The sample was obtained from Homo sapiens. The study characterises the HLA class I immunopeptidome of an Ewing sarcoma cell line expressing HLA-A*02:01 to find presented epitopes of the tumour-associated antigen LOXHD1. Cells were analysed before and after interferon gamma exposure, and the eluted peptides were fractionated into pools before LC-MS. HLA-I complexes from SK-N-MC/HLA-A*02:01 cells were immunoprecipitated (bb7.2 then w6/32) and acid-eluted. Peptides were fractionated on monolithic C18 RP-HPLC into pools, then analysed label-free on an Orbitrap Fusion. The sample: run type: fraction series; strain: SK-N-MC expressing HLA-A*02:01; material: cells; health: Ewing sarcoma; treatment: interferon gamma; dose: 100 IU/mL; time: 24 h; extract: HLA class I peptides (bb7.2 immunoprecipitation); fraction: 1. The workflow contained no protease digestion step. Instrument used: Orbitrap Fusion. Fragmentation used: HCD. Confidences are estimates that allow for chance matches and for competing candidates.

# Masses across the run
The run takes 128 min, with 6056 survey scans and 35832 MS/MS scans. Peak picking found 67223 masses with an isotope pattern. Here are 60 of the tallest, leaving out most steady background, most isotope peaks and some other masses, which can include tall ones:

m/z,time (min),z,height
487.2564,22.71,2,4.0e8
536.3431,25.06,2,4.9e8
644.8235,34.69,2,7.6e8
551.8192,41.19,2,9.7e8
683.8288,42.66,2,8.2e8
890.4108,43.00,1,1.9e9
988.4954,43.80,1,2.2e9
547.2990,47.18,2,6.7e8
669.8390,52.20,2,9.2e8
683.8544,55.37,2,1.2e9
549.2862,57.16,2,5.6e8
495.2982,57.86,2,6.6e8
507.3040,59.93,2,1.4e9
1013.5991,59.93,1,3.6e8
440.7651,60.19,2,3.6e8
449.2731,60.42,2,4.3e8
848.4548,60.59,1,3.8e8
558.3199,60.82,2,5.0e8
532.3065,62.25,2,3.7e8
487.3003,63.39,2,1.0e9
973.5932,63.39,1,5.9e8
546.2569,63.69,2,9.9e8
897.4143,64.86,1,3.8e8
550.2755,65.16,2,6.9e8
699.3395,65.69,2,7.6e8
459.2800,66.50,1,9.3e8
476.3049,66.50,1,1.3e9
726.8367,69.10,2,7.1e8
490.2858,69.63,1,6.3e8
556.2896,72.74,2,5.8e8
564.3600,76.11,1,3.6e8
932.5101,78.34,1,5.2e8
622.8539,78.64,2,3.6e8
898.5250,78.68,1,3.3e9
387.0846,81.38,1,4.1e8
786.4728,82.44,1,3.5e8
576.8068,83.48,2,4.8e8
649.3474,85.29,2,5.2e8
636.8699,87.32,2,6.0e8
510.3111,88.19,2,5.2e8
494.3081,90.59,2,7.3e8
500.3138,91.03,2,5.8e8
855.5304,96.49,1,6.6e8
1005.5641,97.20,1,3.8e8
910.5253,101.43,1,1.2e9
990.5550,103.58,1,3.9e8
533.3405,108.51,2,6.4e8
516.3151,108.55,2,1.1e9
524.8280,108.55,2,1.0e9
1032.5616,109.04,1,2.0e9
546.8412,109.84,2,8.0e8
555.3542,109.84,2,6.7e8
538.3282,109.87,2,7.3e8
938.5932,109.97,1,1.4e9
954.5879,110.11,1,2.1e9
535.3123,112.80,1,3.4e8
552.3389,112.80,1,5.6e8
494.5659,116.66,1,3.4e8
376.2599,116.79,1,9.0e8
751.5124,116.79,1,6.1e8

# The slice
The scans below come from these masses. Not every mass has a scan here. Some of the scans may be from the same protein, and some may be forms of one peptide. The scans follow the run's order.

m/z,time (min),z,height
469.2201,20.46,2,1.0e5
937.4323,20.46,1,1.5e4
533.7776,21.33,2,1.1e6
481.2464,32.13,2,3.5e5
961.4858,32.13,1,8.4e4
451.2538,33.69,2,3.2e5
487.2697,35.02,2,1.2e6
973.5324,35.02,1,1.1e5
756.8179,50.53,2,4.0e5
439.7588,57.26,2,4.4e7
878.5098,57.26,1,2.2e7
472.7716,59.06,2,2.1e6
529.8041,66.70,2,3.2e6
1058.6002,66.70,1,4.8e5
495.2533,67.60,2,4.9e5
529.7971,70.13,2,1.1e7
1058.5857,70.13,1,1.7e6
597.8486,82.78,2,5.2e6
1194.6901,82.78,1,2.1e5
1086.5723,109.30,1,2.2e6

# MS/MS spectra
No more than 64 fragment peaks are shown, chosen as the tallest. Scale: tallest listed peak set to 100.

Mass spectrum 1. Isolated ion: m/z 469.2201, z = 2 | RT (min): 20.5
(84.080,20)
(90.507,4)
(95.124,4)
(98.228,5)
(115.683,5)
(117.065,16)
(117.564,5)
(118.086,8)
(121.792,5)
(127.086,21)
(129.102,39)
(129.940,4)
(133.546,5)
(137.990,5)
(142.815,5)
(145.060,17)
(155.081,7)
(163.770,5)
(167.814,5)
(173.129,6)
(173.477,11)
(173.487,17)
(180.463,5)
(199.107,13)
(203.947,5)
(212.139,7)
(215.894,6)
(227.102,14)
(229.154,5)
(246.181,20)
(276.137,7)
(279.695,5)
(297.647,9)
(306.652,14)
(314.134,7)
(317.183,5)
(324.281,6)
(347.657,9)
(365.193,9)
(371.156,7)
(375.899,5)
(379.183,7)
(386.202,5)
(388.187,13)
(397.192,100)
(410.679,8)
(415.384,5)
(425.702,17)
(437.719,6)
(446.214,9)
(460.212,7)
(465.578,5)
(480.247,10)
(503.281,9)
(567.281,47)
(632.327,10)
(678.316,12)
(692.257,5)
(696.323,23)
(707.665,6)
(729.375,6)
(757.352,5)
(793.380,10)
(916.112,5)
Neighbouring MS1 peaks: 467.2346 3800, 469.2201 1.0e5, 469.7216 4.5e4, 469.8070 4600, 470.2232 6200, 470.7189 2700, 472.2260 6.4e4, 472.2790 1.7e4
Matched peaks: {"y1": 118.086, "y2": 246.181, "y4": 480.247, "y5": 567.281, "y6": 696.323, "y7": 793.380, "y7^2": 397.192, "y8^2": 425.702, "b2": 145.060, "b4": 371.156, "b7": 692.257, "b8^2": 410.679, "y2-NH3": 229.154, "y5-CH4SO": 503.281, "y6-CH4SO": 632.327, "y6-H2O": 678.316, "y7-CH4SO": 729.375, "y7-CH4SO^2": 365.193, "y7-H2O^2": 388.187, "a2": 117.065, "prec-H2O^2": 460.212, "internal-GP-CO": 127.086, "internal-GP": 155.081, "internal-PE-CO": 199.107, "internal-PE": 227.102, "internal-M[Oxidation]K": 276.137, "internal-PES": 314.134, "K-NH3 immonium": 84.080}
Sequence: SGPESSM[Oxidation]KV
Assignment confidence: secure
Protein: Pogo transposable element with ZNF domain (POGZ, Q7Z3K3)

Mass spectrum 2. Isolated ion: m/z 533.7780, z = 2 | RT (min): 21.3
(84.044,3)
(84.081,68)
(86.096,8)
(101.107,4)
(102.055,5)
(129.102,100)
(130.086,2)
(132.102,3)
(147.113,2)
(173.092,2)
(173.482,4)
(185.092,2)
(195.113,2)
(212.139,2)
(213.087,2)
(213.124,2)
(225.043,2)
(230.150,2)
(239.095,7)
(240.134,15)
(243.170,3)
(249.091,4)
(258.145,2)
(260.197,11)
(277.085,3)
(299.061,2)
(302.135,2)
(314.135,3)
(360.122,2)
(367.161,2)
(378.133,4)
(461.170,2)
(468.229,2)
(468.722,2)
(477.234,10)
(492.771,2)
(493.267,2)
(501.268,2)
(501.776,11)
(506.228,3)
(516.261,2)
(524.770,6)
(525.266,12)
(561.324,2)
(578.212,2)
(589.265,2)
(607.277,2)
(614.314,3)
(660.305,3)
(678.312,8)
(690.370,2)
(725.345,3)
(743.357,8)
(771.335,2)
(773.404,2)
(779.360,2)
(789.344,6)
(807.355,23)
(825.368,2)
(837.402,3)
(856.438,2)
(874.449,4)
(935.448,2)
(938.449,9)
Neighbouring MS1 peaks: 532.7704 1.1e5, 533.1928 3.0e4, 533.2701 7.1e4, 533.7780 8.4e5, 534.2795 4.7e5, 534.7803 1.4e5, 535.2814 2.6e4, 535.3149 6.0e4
Matched peaks: {"y1": 132.102, "y2": 260.197, "y5": 561.324, "y6": 690.370, "y7": 837.402, "y8": 938.449, "b2": 230.150, "b4": 506.228, "b5": 607.277, "b6": 678.312, "b7": 807.355, "b8": 935.448, "b8^2": 468.229, "y2-NH3": 243.170, "y7-CH4SO": 773.404, "y8-CH4SO": 874.449, "b2-H2O": 212.139, "b2-NH3": 213.124, "b5-H2O": 589.265, "b6-CH4SO": 614.314, "b6-H2O": 660.305, "b7-CH4SO": 743.357, "b7-H2O": 789.344, "a1": 101.107, "a7": 779.360, "prec-CH4SO^2": 501.776, "prec-H2O^2": 524.770, "prec-NH3^2": 525.266, "internal-ETA": 302.135, "internal-TM[Oxidation]E-H2O": 360.122, "internal-TM[Oxidation]E": 378.133, "E-H2O immonium": 84.044, "K-NH3 immonium": 84.081, "L/I immonium": 86.096, "E immonium": 102.055}
Sequence: KTM[Oxidation]ETAEKL
Assignment confidence: secure
Protein: SURP and G-patch domain-containing protein 2 (SUGP2, Q8IX01)

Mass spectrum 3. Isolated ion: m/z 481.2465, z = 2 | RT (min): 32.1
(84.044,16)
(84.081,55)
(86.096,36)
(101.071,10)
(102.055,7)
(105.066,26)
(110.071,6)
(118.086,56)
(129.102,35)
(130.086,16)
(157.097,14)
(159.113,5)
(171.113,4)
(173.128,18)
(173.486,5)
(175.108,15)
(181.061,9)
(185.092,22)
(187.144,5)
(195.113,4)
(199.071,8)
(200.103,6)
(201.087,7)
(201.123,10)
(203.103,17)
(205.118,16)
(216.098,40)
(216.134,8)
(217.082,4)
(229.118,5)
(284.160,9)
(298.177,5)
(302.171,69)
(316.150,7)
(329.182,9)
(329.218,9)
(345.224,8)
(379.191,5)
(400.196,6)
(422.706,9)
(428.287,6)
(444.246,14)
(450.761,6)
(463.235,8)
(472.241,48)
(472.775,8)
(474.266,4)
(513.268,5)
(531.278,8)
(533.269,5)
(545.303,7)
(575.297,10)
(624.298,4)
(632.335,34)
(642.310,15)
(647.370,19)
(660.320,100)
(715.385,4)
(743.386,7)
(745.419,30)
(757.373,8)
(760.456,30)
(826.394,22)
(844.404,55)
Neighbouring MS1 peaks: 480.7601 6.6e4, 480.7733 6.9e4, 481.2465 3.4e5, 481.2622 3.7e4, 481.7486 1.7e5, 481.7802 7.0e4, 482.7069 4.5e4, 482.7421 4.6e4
Matched peaks: {"y1": 118.086, "y2": 205.118, "y3": 302.171, "b2": 216.134, "b3": 329.218, "b4": 444.246, "b5": 531.278, "b6": 660.320, "b7": 757.373, "b7^2": 379.191, "b8": 844.404, "b8^2": 422.706, "y3-H2O": 284.160, "b5-H2O": 513.268, "b6-H2O": 642.310, "b8-H2O": 826.394, "prec-H2O^2": 472.241, "internal-PS-CO": 157.097, "internal-SL-CO": 173.128, "internal-PS": 185.092, "internal-SE-H2O": 199.071, "internal-SL": 201.123, "internal-SE": 217.082, "internal-LD": 229.118, "internal-SLD": 316.150, "E-H2O immonium": 84.044, "K-NH3 immonium": 84.081, "L/I immonium": 86.096, "E immonium": 102.055}
Sequence: KSLDSEPSV
Assignment confidence: probable
Protein: Pogo transposable element with ZNF domain (POGZ, Q7Z3K3)

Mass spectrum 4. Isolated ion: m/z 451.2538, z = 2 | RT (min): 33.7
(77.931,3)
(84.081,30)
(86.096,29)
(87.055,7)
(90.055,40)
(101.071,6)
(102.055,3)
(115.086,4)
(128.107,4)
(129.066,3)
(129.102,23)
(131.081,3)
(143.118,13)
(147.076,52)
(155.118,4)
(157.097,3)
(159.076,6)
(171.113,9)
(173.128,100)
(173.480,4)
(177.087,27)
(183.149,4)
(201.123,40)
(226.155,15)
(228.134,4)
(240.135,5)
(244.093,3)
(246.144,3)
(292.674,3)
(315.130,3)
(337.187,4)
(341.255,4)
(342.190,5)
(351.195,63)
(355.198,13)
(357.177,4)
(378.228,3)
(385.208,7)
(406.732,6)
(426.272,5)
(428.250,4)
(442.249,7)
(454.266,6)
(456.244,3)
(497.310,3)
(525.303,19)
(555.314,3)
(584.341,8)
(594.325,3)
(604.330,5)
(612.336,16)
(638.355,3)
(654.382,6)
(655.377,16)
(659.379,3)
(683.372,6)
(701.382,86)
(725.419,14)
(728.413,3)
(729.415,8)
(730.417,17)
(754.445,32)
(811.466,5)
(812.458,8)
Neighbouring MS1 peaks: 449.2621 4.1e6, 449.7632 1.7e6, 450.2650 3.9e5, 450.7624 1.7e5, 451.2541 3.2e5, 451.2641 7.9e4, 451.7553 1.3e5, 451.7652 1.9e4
Matched peaks: {"y1": 90.055, "y2": 177.087, "y6": 604.330, "y7": 701.382, "y7^2": 351.195, "b2": 201.123, "b4": 426.272, "b5": 555.314, "b6": 654.382, "b7": 725.419, "b8": 812.458, "b8^2": 406.732, "y2-H2O": 159.076, "y7-H2O": 683.372, "y7-H2O^2": 342.190, "a2": 173.128, "prec-H2O^2": 442.249, "internal-VA-CO": 143.118, "internal-VA": 171.113, "internal-PK": 226.155, "internal-PKE-H2O": 337.187, "internal-PKE": 355.198, "internal-KEVA": 428.250, "internal-PKEV": 454.266, "internal-PKEVA": 525.303, "internal-PKEVAS": 612.336, "K-NH3 immonium": 84.081, "L/I immonium": 86.096, "E immonium": 102.055}
Sequence: SLPKEVASA
Assignment confidence: secure
Protein: Deoxynucleoside triphosphate triphosphohydrolase SAMHD1 (SAMHD1, Q9Y3Z3)

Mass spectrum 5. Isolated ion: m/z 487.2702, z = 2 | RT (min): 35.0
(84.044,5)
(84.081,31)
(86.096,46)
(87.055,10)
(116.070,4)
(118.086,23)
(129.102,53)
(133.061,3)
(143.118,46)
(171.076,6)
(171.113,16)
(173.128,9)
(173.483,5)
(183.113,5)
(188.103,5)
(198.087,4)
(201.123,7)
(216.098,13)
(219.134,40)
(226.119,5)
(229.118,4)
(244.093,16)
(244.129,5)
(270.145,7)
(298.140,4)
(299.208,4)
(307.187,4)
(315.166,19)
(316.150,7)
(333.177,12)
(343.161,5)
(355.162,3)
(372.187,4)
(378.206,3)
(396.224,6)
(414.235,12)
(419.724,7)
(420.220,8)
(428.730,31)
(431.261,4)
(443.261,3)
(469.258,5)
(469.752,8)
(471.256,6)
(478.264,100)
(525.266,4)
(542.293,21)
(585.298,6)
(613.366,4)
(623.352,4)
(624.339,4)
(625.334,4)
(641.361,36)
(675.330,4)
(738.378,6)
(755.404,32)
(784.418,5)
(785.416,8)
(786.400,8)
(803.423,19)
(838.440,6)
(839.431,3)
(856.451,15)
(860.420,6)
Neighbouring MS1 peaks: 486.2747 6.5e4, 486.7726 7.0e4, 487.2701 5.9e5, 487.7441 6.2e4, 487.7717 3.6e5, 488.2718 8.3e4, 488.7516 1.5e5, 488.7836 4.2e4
Matched peaks: {"y1": 118.086, "y2": 219.134, "y3": 333.177, "y6": 675.330, "y7": 803.423, "b2": 171.113, "b3": 299.208, "b4": 414.235, "b5": 542.293, "b6": 641.361, "b7": 755.404, "b7^2": 378.206, "b8": 856.451, "b8^2": 428.730, "y2-H2O": 201.123, "y3-H2O": 315.166, "y3-NH3": 316.150, "y7-H2O": 785.416, "y7-NH3": 786.400, "b4-H2O": 396.224, "b5-NH3": 525.266, "b6-H2O": 623.352, "b6-NH3": 624.339, "b7-NH3": 738.378, "b8-H2O": 838.440, "b8-NH3": 839.431, "b8-H2O^2": 419.724, "b8-NH3^2": 420.220, "a2": 143.118, "a6": 613.366, "prec-H2O^2": 478.264, "internal-NT-CO": 188.103, "internal-NT-H2O": 198.087, "internal-NT": 216.098, "internal-DQ": 244.093, "internal-KD": 244.129, "internal-DQV": 343.161, "internal-KDQ": 372.187, "internal-KDQV": 471.256, "Q-NH3 immonium": 84.044, "K-NH3 immonium": 84.081, "L/I immonium": 86.096, "N immonium": 87.055}
Sequence: GLKDQVNTV
Assignment confidence: secure
Protein: Ephrin type-A receptor 2 (EPHA2, P29317)

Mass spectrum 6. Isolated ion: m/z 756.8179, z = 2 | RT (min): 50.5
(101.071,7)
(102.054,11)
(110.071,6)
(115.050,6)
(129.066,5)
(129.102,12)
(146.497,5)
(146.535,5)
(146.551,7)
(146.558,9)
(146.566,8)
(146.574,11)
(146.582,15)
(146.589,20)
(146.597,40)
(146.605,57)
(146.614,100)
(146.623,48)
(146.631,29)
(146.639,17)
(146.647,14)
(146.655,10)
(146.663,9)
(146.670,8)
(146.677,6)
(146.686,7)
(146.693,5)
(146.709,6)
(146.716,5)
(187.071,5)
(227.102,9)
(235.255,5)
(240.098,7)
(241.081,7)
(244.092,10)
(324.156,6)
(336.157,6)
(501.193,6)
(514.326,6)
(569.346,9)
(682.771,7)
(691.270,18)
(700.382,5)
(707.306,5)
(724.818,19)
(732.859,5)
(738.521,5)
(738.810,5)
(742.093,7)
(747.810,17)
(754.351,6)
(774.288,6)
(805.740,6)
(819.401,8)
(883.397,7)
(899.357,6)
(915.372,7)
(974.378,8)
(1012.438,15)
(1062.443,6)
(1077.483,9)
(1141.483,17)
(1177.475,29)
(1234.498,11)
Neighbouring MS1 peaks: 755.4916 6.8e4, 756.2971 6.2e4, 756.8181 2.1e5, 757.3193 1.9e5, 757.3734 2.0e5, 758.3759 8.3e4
Matched peaks: {"y3": 336.157, "y6": 754.351, "y7": 883.397, "y8": 1012.438, "y9": 1141.483, "b2": 115.050, "b3": 244.092, "b5": 501.193, "b8": 915.372, "b9": 1062.443, "b10": 1177.475, "b11": 1234.498, "b12^2": 691.270, "y7-CH4SO": 819.401, "y9-CH4SO": 1077.483, "prec-CH4SO^2": 724.818, "prec-H2O^2": 747.810, "Q immonium": 101.071, "E immonium": 102.054}
Sequence: GGEQEEERFDGM[Oxidation]L
Assignment confidence: secure
Protein: Nuclear migration protein nudC (NUDC, Q9Y266)

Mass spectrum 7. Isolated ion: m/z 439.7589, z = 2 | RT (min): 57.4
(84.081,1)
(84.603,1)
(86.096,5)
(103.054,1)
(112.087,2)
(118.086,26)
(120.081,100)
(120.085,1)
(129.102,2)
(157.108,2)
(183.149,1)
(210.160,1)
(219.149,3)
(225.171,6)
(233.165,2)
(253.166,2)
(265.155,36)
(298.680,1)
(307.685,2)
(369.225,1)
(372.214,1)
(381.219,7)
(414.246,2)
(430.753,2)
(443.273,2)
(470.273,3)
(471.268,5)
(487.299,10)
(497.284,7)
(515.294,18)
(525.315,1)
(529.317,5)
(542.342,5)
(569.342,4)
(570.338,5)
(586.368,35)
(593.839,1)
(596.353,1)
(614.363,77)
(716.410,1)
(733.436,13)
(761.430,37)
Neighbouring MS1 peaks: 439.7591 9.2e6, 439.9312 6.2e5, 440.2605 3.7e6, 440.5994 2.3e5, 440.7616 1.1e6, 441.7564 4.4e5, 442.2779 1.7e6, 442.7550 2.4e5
Matched peaks: {"y1": 118.086, "y2": 265.155, "b4": 414.246, "b5": 515.294, "b6": 614.363, "b6^2": 307.685, "b7": 761.430, "b7^2": 381.219, "b2-NH3": 253.166, "b5-H2O": 497.284, "b6-H2O": 596.353, "b6-H2O^2": 298.680, "b7-H2O^2": 372.214, "a5": 487.299, "a6": 586.368, "a7": 733.436, "prec-H2O^2": 430.753, "L/I immonium": 86.096, "R-NH3 immonium": 112.087, "F immonium": 120.081}
Sequence: RLGSTVFV
Assignment confidence: secure
Protein: Heterogeneous nuclear ribonucleoprotein M (HNRNPM, P52272)

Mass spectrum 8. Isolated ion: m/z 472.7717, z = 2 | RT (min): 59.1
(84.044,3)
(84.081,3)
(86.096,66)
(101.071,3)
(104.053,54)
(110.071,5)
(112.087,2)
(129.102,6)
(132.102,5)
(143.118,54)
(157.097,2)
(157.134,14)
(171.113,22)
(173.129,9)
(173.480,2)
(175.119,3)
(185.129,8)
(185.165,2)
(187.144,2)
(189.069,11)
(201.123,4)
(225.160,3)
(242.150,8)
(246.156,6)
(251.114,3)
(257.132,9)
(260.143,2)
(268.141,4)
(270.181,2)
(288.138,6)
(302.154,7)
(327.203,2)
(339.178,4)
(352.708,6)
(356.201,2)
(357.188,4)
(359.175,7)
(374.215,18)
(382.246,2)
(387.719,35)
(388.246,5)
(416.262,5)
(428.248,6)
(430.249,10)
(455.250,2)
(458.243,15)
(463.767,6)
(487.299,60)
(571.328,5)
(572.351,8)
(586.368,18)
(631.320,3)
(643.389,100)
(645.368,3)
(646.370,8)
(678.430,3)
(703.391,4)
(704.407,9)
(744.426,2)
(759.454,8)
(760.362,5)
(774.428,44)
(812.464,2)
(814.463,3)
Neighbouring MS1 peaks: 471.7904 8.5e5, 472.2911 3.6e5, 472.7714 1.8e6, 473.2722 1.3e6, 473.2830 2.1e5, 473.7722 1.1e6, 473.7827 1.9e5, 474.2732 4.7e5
Matched peaks: {"y2": 246.156, "y3": 374.215, "y4": 487.299, "y5": 586.368, "y6": 643.389, "y7": 774.428, "y7^2": 387.719, "b2": 171.113, "b3": 302.154, "b4": 359.175, "b5": 458.243, "b6": 571.328, "b8^2": 428.248, "y3-NH3": 357.188, "a2": 143.118, "a5": 430.249, "prec-H2O^2": 463.767, "internal-GV-CO": 129.102, "internal-GV": 157.097, "internal-MG": 189.069, "internal-IQ": 242.150, "internal-GVI": 270.181, "internal-MGV": 288.138, "Q-NH3 immonium": 84.044, "L/I immonium": 86.096, "Q immonium": 101.071, "M immonium": 104.053, "R-NH3 immonium": 112.087}
Sequence: GLMGVIQRA
Assignment confidence: secure
Protein: Glycerol-3-phosphate acyltransferase 4 (GPAT4, Q86UL3)

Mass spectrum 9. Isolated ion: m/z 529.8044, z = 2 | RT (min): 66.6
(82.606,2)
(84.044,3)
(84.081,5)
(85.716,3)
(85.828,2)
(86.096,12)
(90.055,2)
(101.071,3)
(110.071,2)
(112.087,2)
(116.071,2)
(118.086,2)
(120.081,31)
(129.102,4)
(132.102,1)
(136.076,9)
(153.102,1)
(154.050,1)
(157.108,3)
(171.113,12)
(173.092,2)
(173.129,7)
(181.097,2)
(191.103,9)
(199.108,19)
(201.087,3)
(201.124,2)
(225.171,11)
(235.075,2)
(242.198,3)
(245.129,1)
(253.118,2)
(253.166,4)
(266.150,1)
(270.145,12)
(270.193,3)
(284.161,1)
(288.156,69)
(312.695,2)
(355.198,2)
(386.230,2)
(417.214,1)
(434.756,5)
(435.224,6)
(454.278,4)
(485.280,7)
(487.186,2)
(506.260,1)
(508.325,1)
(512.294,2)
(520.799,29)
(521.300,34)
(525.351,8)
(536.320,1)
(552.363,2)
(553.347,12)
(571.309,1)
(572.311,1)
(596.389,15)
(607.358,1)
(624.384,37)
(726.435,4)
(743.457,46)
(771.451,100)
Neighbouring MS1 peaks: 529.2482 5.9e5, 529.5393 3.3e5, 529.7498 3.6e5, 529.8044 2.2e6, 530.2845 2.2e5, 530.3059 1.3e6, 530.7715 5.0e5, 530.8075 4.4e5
Matched peaks: {"y1": 90.055, "y2": 191.103, "y3": 288.156, "y4": 435.224, "y5": 506.260, "b2": 270.193, "b4": 454.278, "b5": 553.347, "b6": 624.384, "b6^2": 312.695, "b7": 771.451, "b7^2": 386.230, "b8^2": 434.756, "b9^2": 485.280, "y2-H2O": 173.092, "y3-H2O": 270.145, "y4-H2O": 417.214, "b2-NH3": 253.166, "b5-NH3": 536.320, "b6-NH3": 607.358, "a2": 242.198, "a5": 525.351, "a6": 596.389, "a7": 743.457, "prec-H2O^2": 520.799, "internal-VA": 171.113, "internal-PT-H2O": 181.097, "internal-PT": 199.108, "internal-FP": 245.129, "internal-PSV-H2O": 266.150, "internal-PSV": 284.161, "internal-PSVA": 355.198, "L/I immonium": 86.096, "R-NH3 immonium": 112.087, "F immonium": 120.081, "prec-H2O^2 M+1": 521.300}
Sequence: RLPSVAFPTA
Assignment confidence: secure
Protein: Neurogenic locus notch homolog protein 2 (NOTCH2, Q04721)

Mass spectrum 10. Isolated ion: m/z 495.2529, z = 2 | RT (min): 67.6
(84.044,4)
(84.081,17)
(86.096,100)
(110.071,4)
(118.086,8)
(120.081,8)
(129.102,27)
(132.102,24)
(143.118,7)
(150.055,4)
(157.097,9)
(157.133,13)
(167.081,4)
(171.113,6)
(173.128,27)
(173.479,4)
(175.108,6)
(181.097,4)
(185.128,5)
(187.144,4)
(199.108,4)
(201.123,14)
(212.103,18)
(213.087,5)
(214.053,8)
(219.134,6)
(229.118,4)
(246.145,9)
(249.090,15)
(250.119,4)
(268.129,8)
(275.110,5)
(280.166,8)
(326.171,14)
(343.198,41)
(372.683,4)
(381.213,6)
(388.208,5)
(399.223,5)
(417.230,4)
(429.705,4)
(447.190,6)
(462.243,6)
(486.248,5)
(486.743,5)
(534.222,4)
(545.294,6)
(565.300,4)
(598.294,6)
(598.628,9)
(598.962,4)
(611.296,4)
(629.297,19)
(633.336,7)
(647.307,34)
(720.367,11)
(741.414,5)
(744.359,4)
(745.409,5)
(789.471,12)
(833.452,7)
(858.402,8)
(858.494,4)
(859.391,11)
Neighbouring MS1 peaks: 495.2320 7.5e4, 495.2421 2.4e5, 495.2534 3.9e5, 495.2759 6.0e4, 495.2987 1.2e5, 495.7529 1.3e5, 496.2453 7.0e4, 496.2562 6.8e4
Matched peaks: {"y1": 132.102, "y2": 246.145, "y3": 343.198, "y7": 741.414, "b2": 249.090, "b4": 447.190, "b5": 534.222, "b6": 647.307, "b7": 744.359, "b8": 858.402, "y2-NH3": 229.118, "y3-NH3": 326.171, "b6-H2O": 629.297, "prec-H2O^2": 486.248, "prec-NH3^2": 486.743, "internal-PT-CO": 171.113, "internal-SL-CO": 173.128, "internal-PT-H2O": 181.097, "internal-PT": 199.108, "internal-SL": 201.123, "internal-PN": 212.103, "internal-PTSL": 399.223, "L/I immonium": 86.096}
Sequence: TM[Oxidation]PTSLPNL
Assignment confidence: secure
Protein: Neurogenic locus notch homolog protein 2 (NOTCH2, Q04721)

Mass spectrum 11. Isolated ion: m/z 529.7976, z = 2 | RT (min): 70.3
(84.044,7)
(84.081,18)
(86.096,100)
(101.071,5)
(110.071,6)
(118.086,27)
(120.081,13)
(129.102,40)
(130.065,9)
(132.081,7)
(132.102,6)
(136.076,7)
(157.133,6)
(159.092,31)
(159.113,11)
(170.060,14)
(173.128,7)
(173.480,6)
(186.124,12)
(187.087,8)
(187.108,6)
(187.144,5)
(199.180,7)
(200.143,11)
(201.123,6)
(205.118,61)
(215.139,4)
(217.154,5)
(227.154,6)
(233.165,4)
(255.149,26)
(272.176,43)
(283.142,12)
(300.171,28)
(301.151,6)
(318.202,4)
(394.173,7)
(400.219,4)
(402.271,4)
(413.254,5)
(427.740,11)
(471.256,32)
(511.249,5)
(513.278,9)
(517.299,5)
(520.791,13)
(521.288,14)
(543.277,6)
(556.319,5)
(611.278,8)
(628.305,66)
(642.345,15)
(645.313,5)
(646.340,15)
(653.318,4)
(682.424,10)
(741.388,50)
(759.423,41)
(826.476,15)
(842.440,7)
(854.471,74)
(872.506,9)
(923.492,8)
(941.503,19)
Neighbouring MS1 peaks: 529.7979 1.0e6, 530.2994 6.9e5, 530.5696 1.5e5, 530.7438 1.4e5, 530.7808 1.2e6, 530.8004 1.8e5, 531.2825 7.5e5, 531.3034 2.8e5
Matched peaks: {"y1": 118.086, "y2": 217.154, "y4": 402.271, "y5": 517.299, "y6": 646.340, "y7": 759.423, "y8": 872.506, "b2": 300.171, "b3": 413.254, "b7": 842.440, "b8": 941.503, "b8^2": 471.256, "b8-H2O": 923.492, "a2": 272.176, "prec-H2O^2": 520.791, "prec-NH3^2": 521.288, "internal-DGK": 301.151, "internal-DGKV": 400.219, "E-H2O immonium": 84.044, "K-NH3 immonium": 84.081, "L/I immonium": 86.096, "W immonium": 159.092}
Sequence: WLIEDGKVV
Assignment confidence: secure
Protein: Nuclear migration protein nudC (NUDC, Q9Y266)

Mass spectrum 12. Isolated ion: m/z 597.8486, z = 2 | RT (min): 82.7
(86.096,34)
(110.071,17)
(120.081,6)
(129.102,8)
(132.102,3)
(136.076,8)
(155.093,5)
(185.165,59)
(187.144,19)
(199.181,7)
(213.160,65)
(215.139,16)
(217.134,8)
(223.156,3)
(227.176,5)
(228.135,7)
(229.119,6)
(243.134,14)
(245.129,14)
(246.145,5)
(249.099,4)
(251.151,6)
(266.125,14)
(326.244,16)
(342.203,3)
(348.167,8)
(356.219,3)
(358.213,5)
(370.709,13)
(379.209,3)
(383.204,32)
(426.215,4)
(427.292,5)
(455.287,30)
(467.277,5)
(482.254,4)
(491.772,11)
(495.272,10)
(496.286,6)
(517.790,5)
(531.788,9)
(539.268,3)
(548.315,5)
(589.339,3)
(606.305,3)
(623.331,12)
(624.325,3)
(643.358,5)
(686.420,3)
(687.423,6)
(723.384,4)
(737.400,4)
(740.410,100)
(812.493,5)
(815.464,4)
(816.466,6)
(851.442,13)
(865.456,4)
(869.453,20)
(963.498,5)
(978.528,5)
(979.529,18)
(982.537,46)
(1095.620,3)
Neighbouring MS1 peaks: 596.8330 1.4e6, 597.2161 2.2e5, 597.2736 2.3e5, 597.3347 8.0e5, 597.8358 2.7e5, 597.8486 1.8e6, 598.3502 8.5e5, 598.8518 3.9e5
Matched peaks: {"y2": 246.145, "y3": 383.204, "y4": 496.286, "y5": 643.358, "y6": 740.410, "y6^2": 370.709, "y7": 869.453, "y8": 982.537, "y8^2": 491.772, "y9": 1095.620, "y9^2": 548.315, "b2": 213.160, "b3": 326.244, "b4": 455.287, "b7": 812.493, "y2-H2O": 228.135, "y2-NH3": 229.119, "y6-NH3": 723.384, "y7-H2O": 851.442, "a2": 185.165, "a4": 427.292, "prec-NH3^2": 589.339, "internal-LL-CO": 199.181, "internal-LE-CO": 215.139, "internal-PF-CO": 217.134, "internal-IH-CO": 223.156, "internal-LL": 227.176, "internal-LE": 243.134, "internal-PF": 245.129, "internal-IH": 251.151, "internal-HQ": 266.125, "internal-LLE": 356.219, "internal-PFI": 358.213, "internal-IHQ": 379.209, "internal-PFIH": 495.272, "internal-PFIHQ": 623.331, "L/I immonium": 86.096, "H immonium": 110.071, "F immonium": 120.081}
Sequence: VLLEPFIHQV
Assignment confidence: secure
Protein: Inositol hexakisphosphate kinase 1 (IP6K1, Q92551)

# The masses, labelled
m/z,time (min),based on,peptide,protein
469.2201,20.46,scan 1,SGPESSM[Oxidation]KV,POGZ
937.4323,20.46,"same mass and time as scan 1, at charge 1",SGPESSM[Oxidation]KV,POGZ
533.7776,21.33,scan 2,KTM[Oxidation]ETAEKL,SUGP2
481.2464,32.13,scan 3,KSLDSEPSV,POGZ
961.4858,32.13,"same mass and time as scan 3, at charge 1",KSLDSEPSV,POGZ
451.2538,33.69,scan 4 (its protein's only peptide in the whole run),SLPKEVASA,SAMHD1 (rests on one peptide)
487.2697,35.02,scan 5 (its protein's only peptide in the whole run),GLKDQVNTV,EPHA2 (rests on one peptide)
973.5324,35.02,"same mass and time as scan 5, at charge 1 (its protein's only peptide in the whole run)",GLKDQVNTV,EPHA2 (rests on one peptide)
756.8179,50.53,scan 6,GGEQEEERFDGM[Oxidation]L,NUDC
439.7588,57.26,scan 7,RLGSTVFV,HNRNPM
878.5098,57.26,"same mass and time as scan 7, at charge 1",RLGSTVFV,HNRNPM
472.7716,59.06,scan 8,GLMGVIQRA,GPAT4
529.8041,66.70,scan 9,RLPSVAFPTA,NOTCH2
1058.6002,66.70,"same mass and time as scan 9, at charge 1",RLPSVAFPTA,NOTCH2
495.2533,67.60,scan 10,TM[Oxidation]PTSLPNL,NOTCH2
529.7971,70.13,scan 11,WLIEDGKVV,NUDC
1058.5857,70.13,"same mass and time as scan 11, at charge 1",WLIEDGKVV,NUDC
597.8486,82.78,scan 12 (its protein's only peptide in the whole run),VLLEPFIHQV,IP6K1 (rests on one peptide)
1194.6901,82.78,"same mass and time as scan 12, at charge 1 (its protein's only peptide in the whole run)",VLLEPFIHQV,IP6K1 (rests on one peptide)
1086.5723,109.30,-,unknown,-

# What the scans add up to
- Scans 1 and 3: 2 peptides of Pogo transposable element with ZNF domain (POGZ, Q7Z3K3). These scans cover residues 352-360 and 409-417 of its 1410 residues.
- Scans 6 and 11: 2 peptides of Nuclear migration protein nudC (NUDC, Q9Y266). These scans cover residues 2-14 and 233-241 of its 331 residues.
- Scans 9 and 10: 2 peptides of Neurogenic locus notch homolog protein 2 (NOTCH2, Q04721). These scans cover residues 2111-2119 and 2347-2356 of its 2471 residues.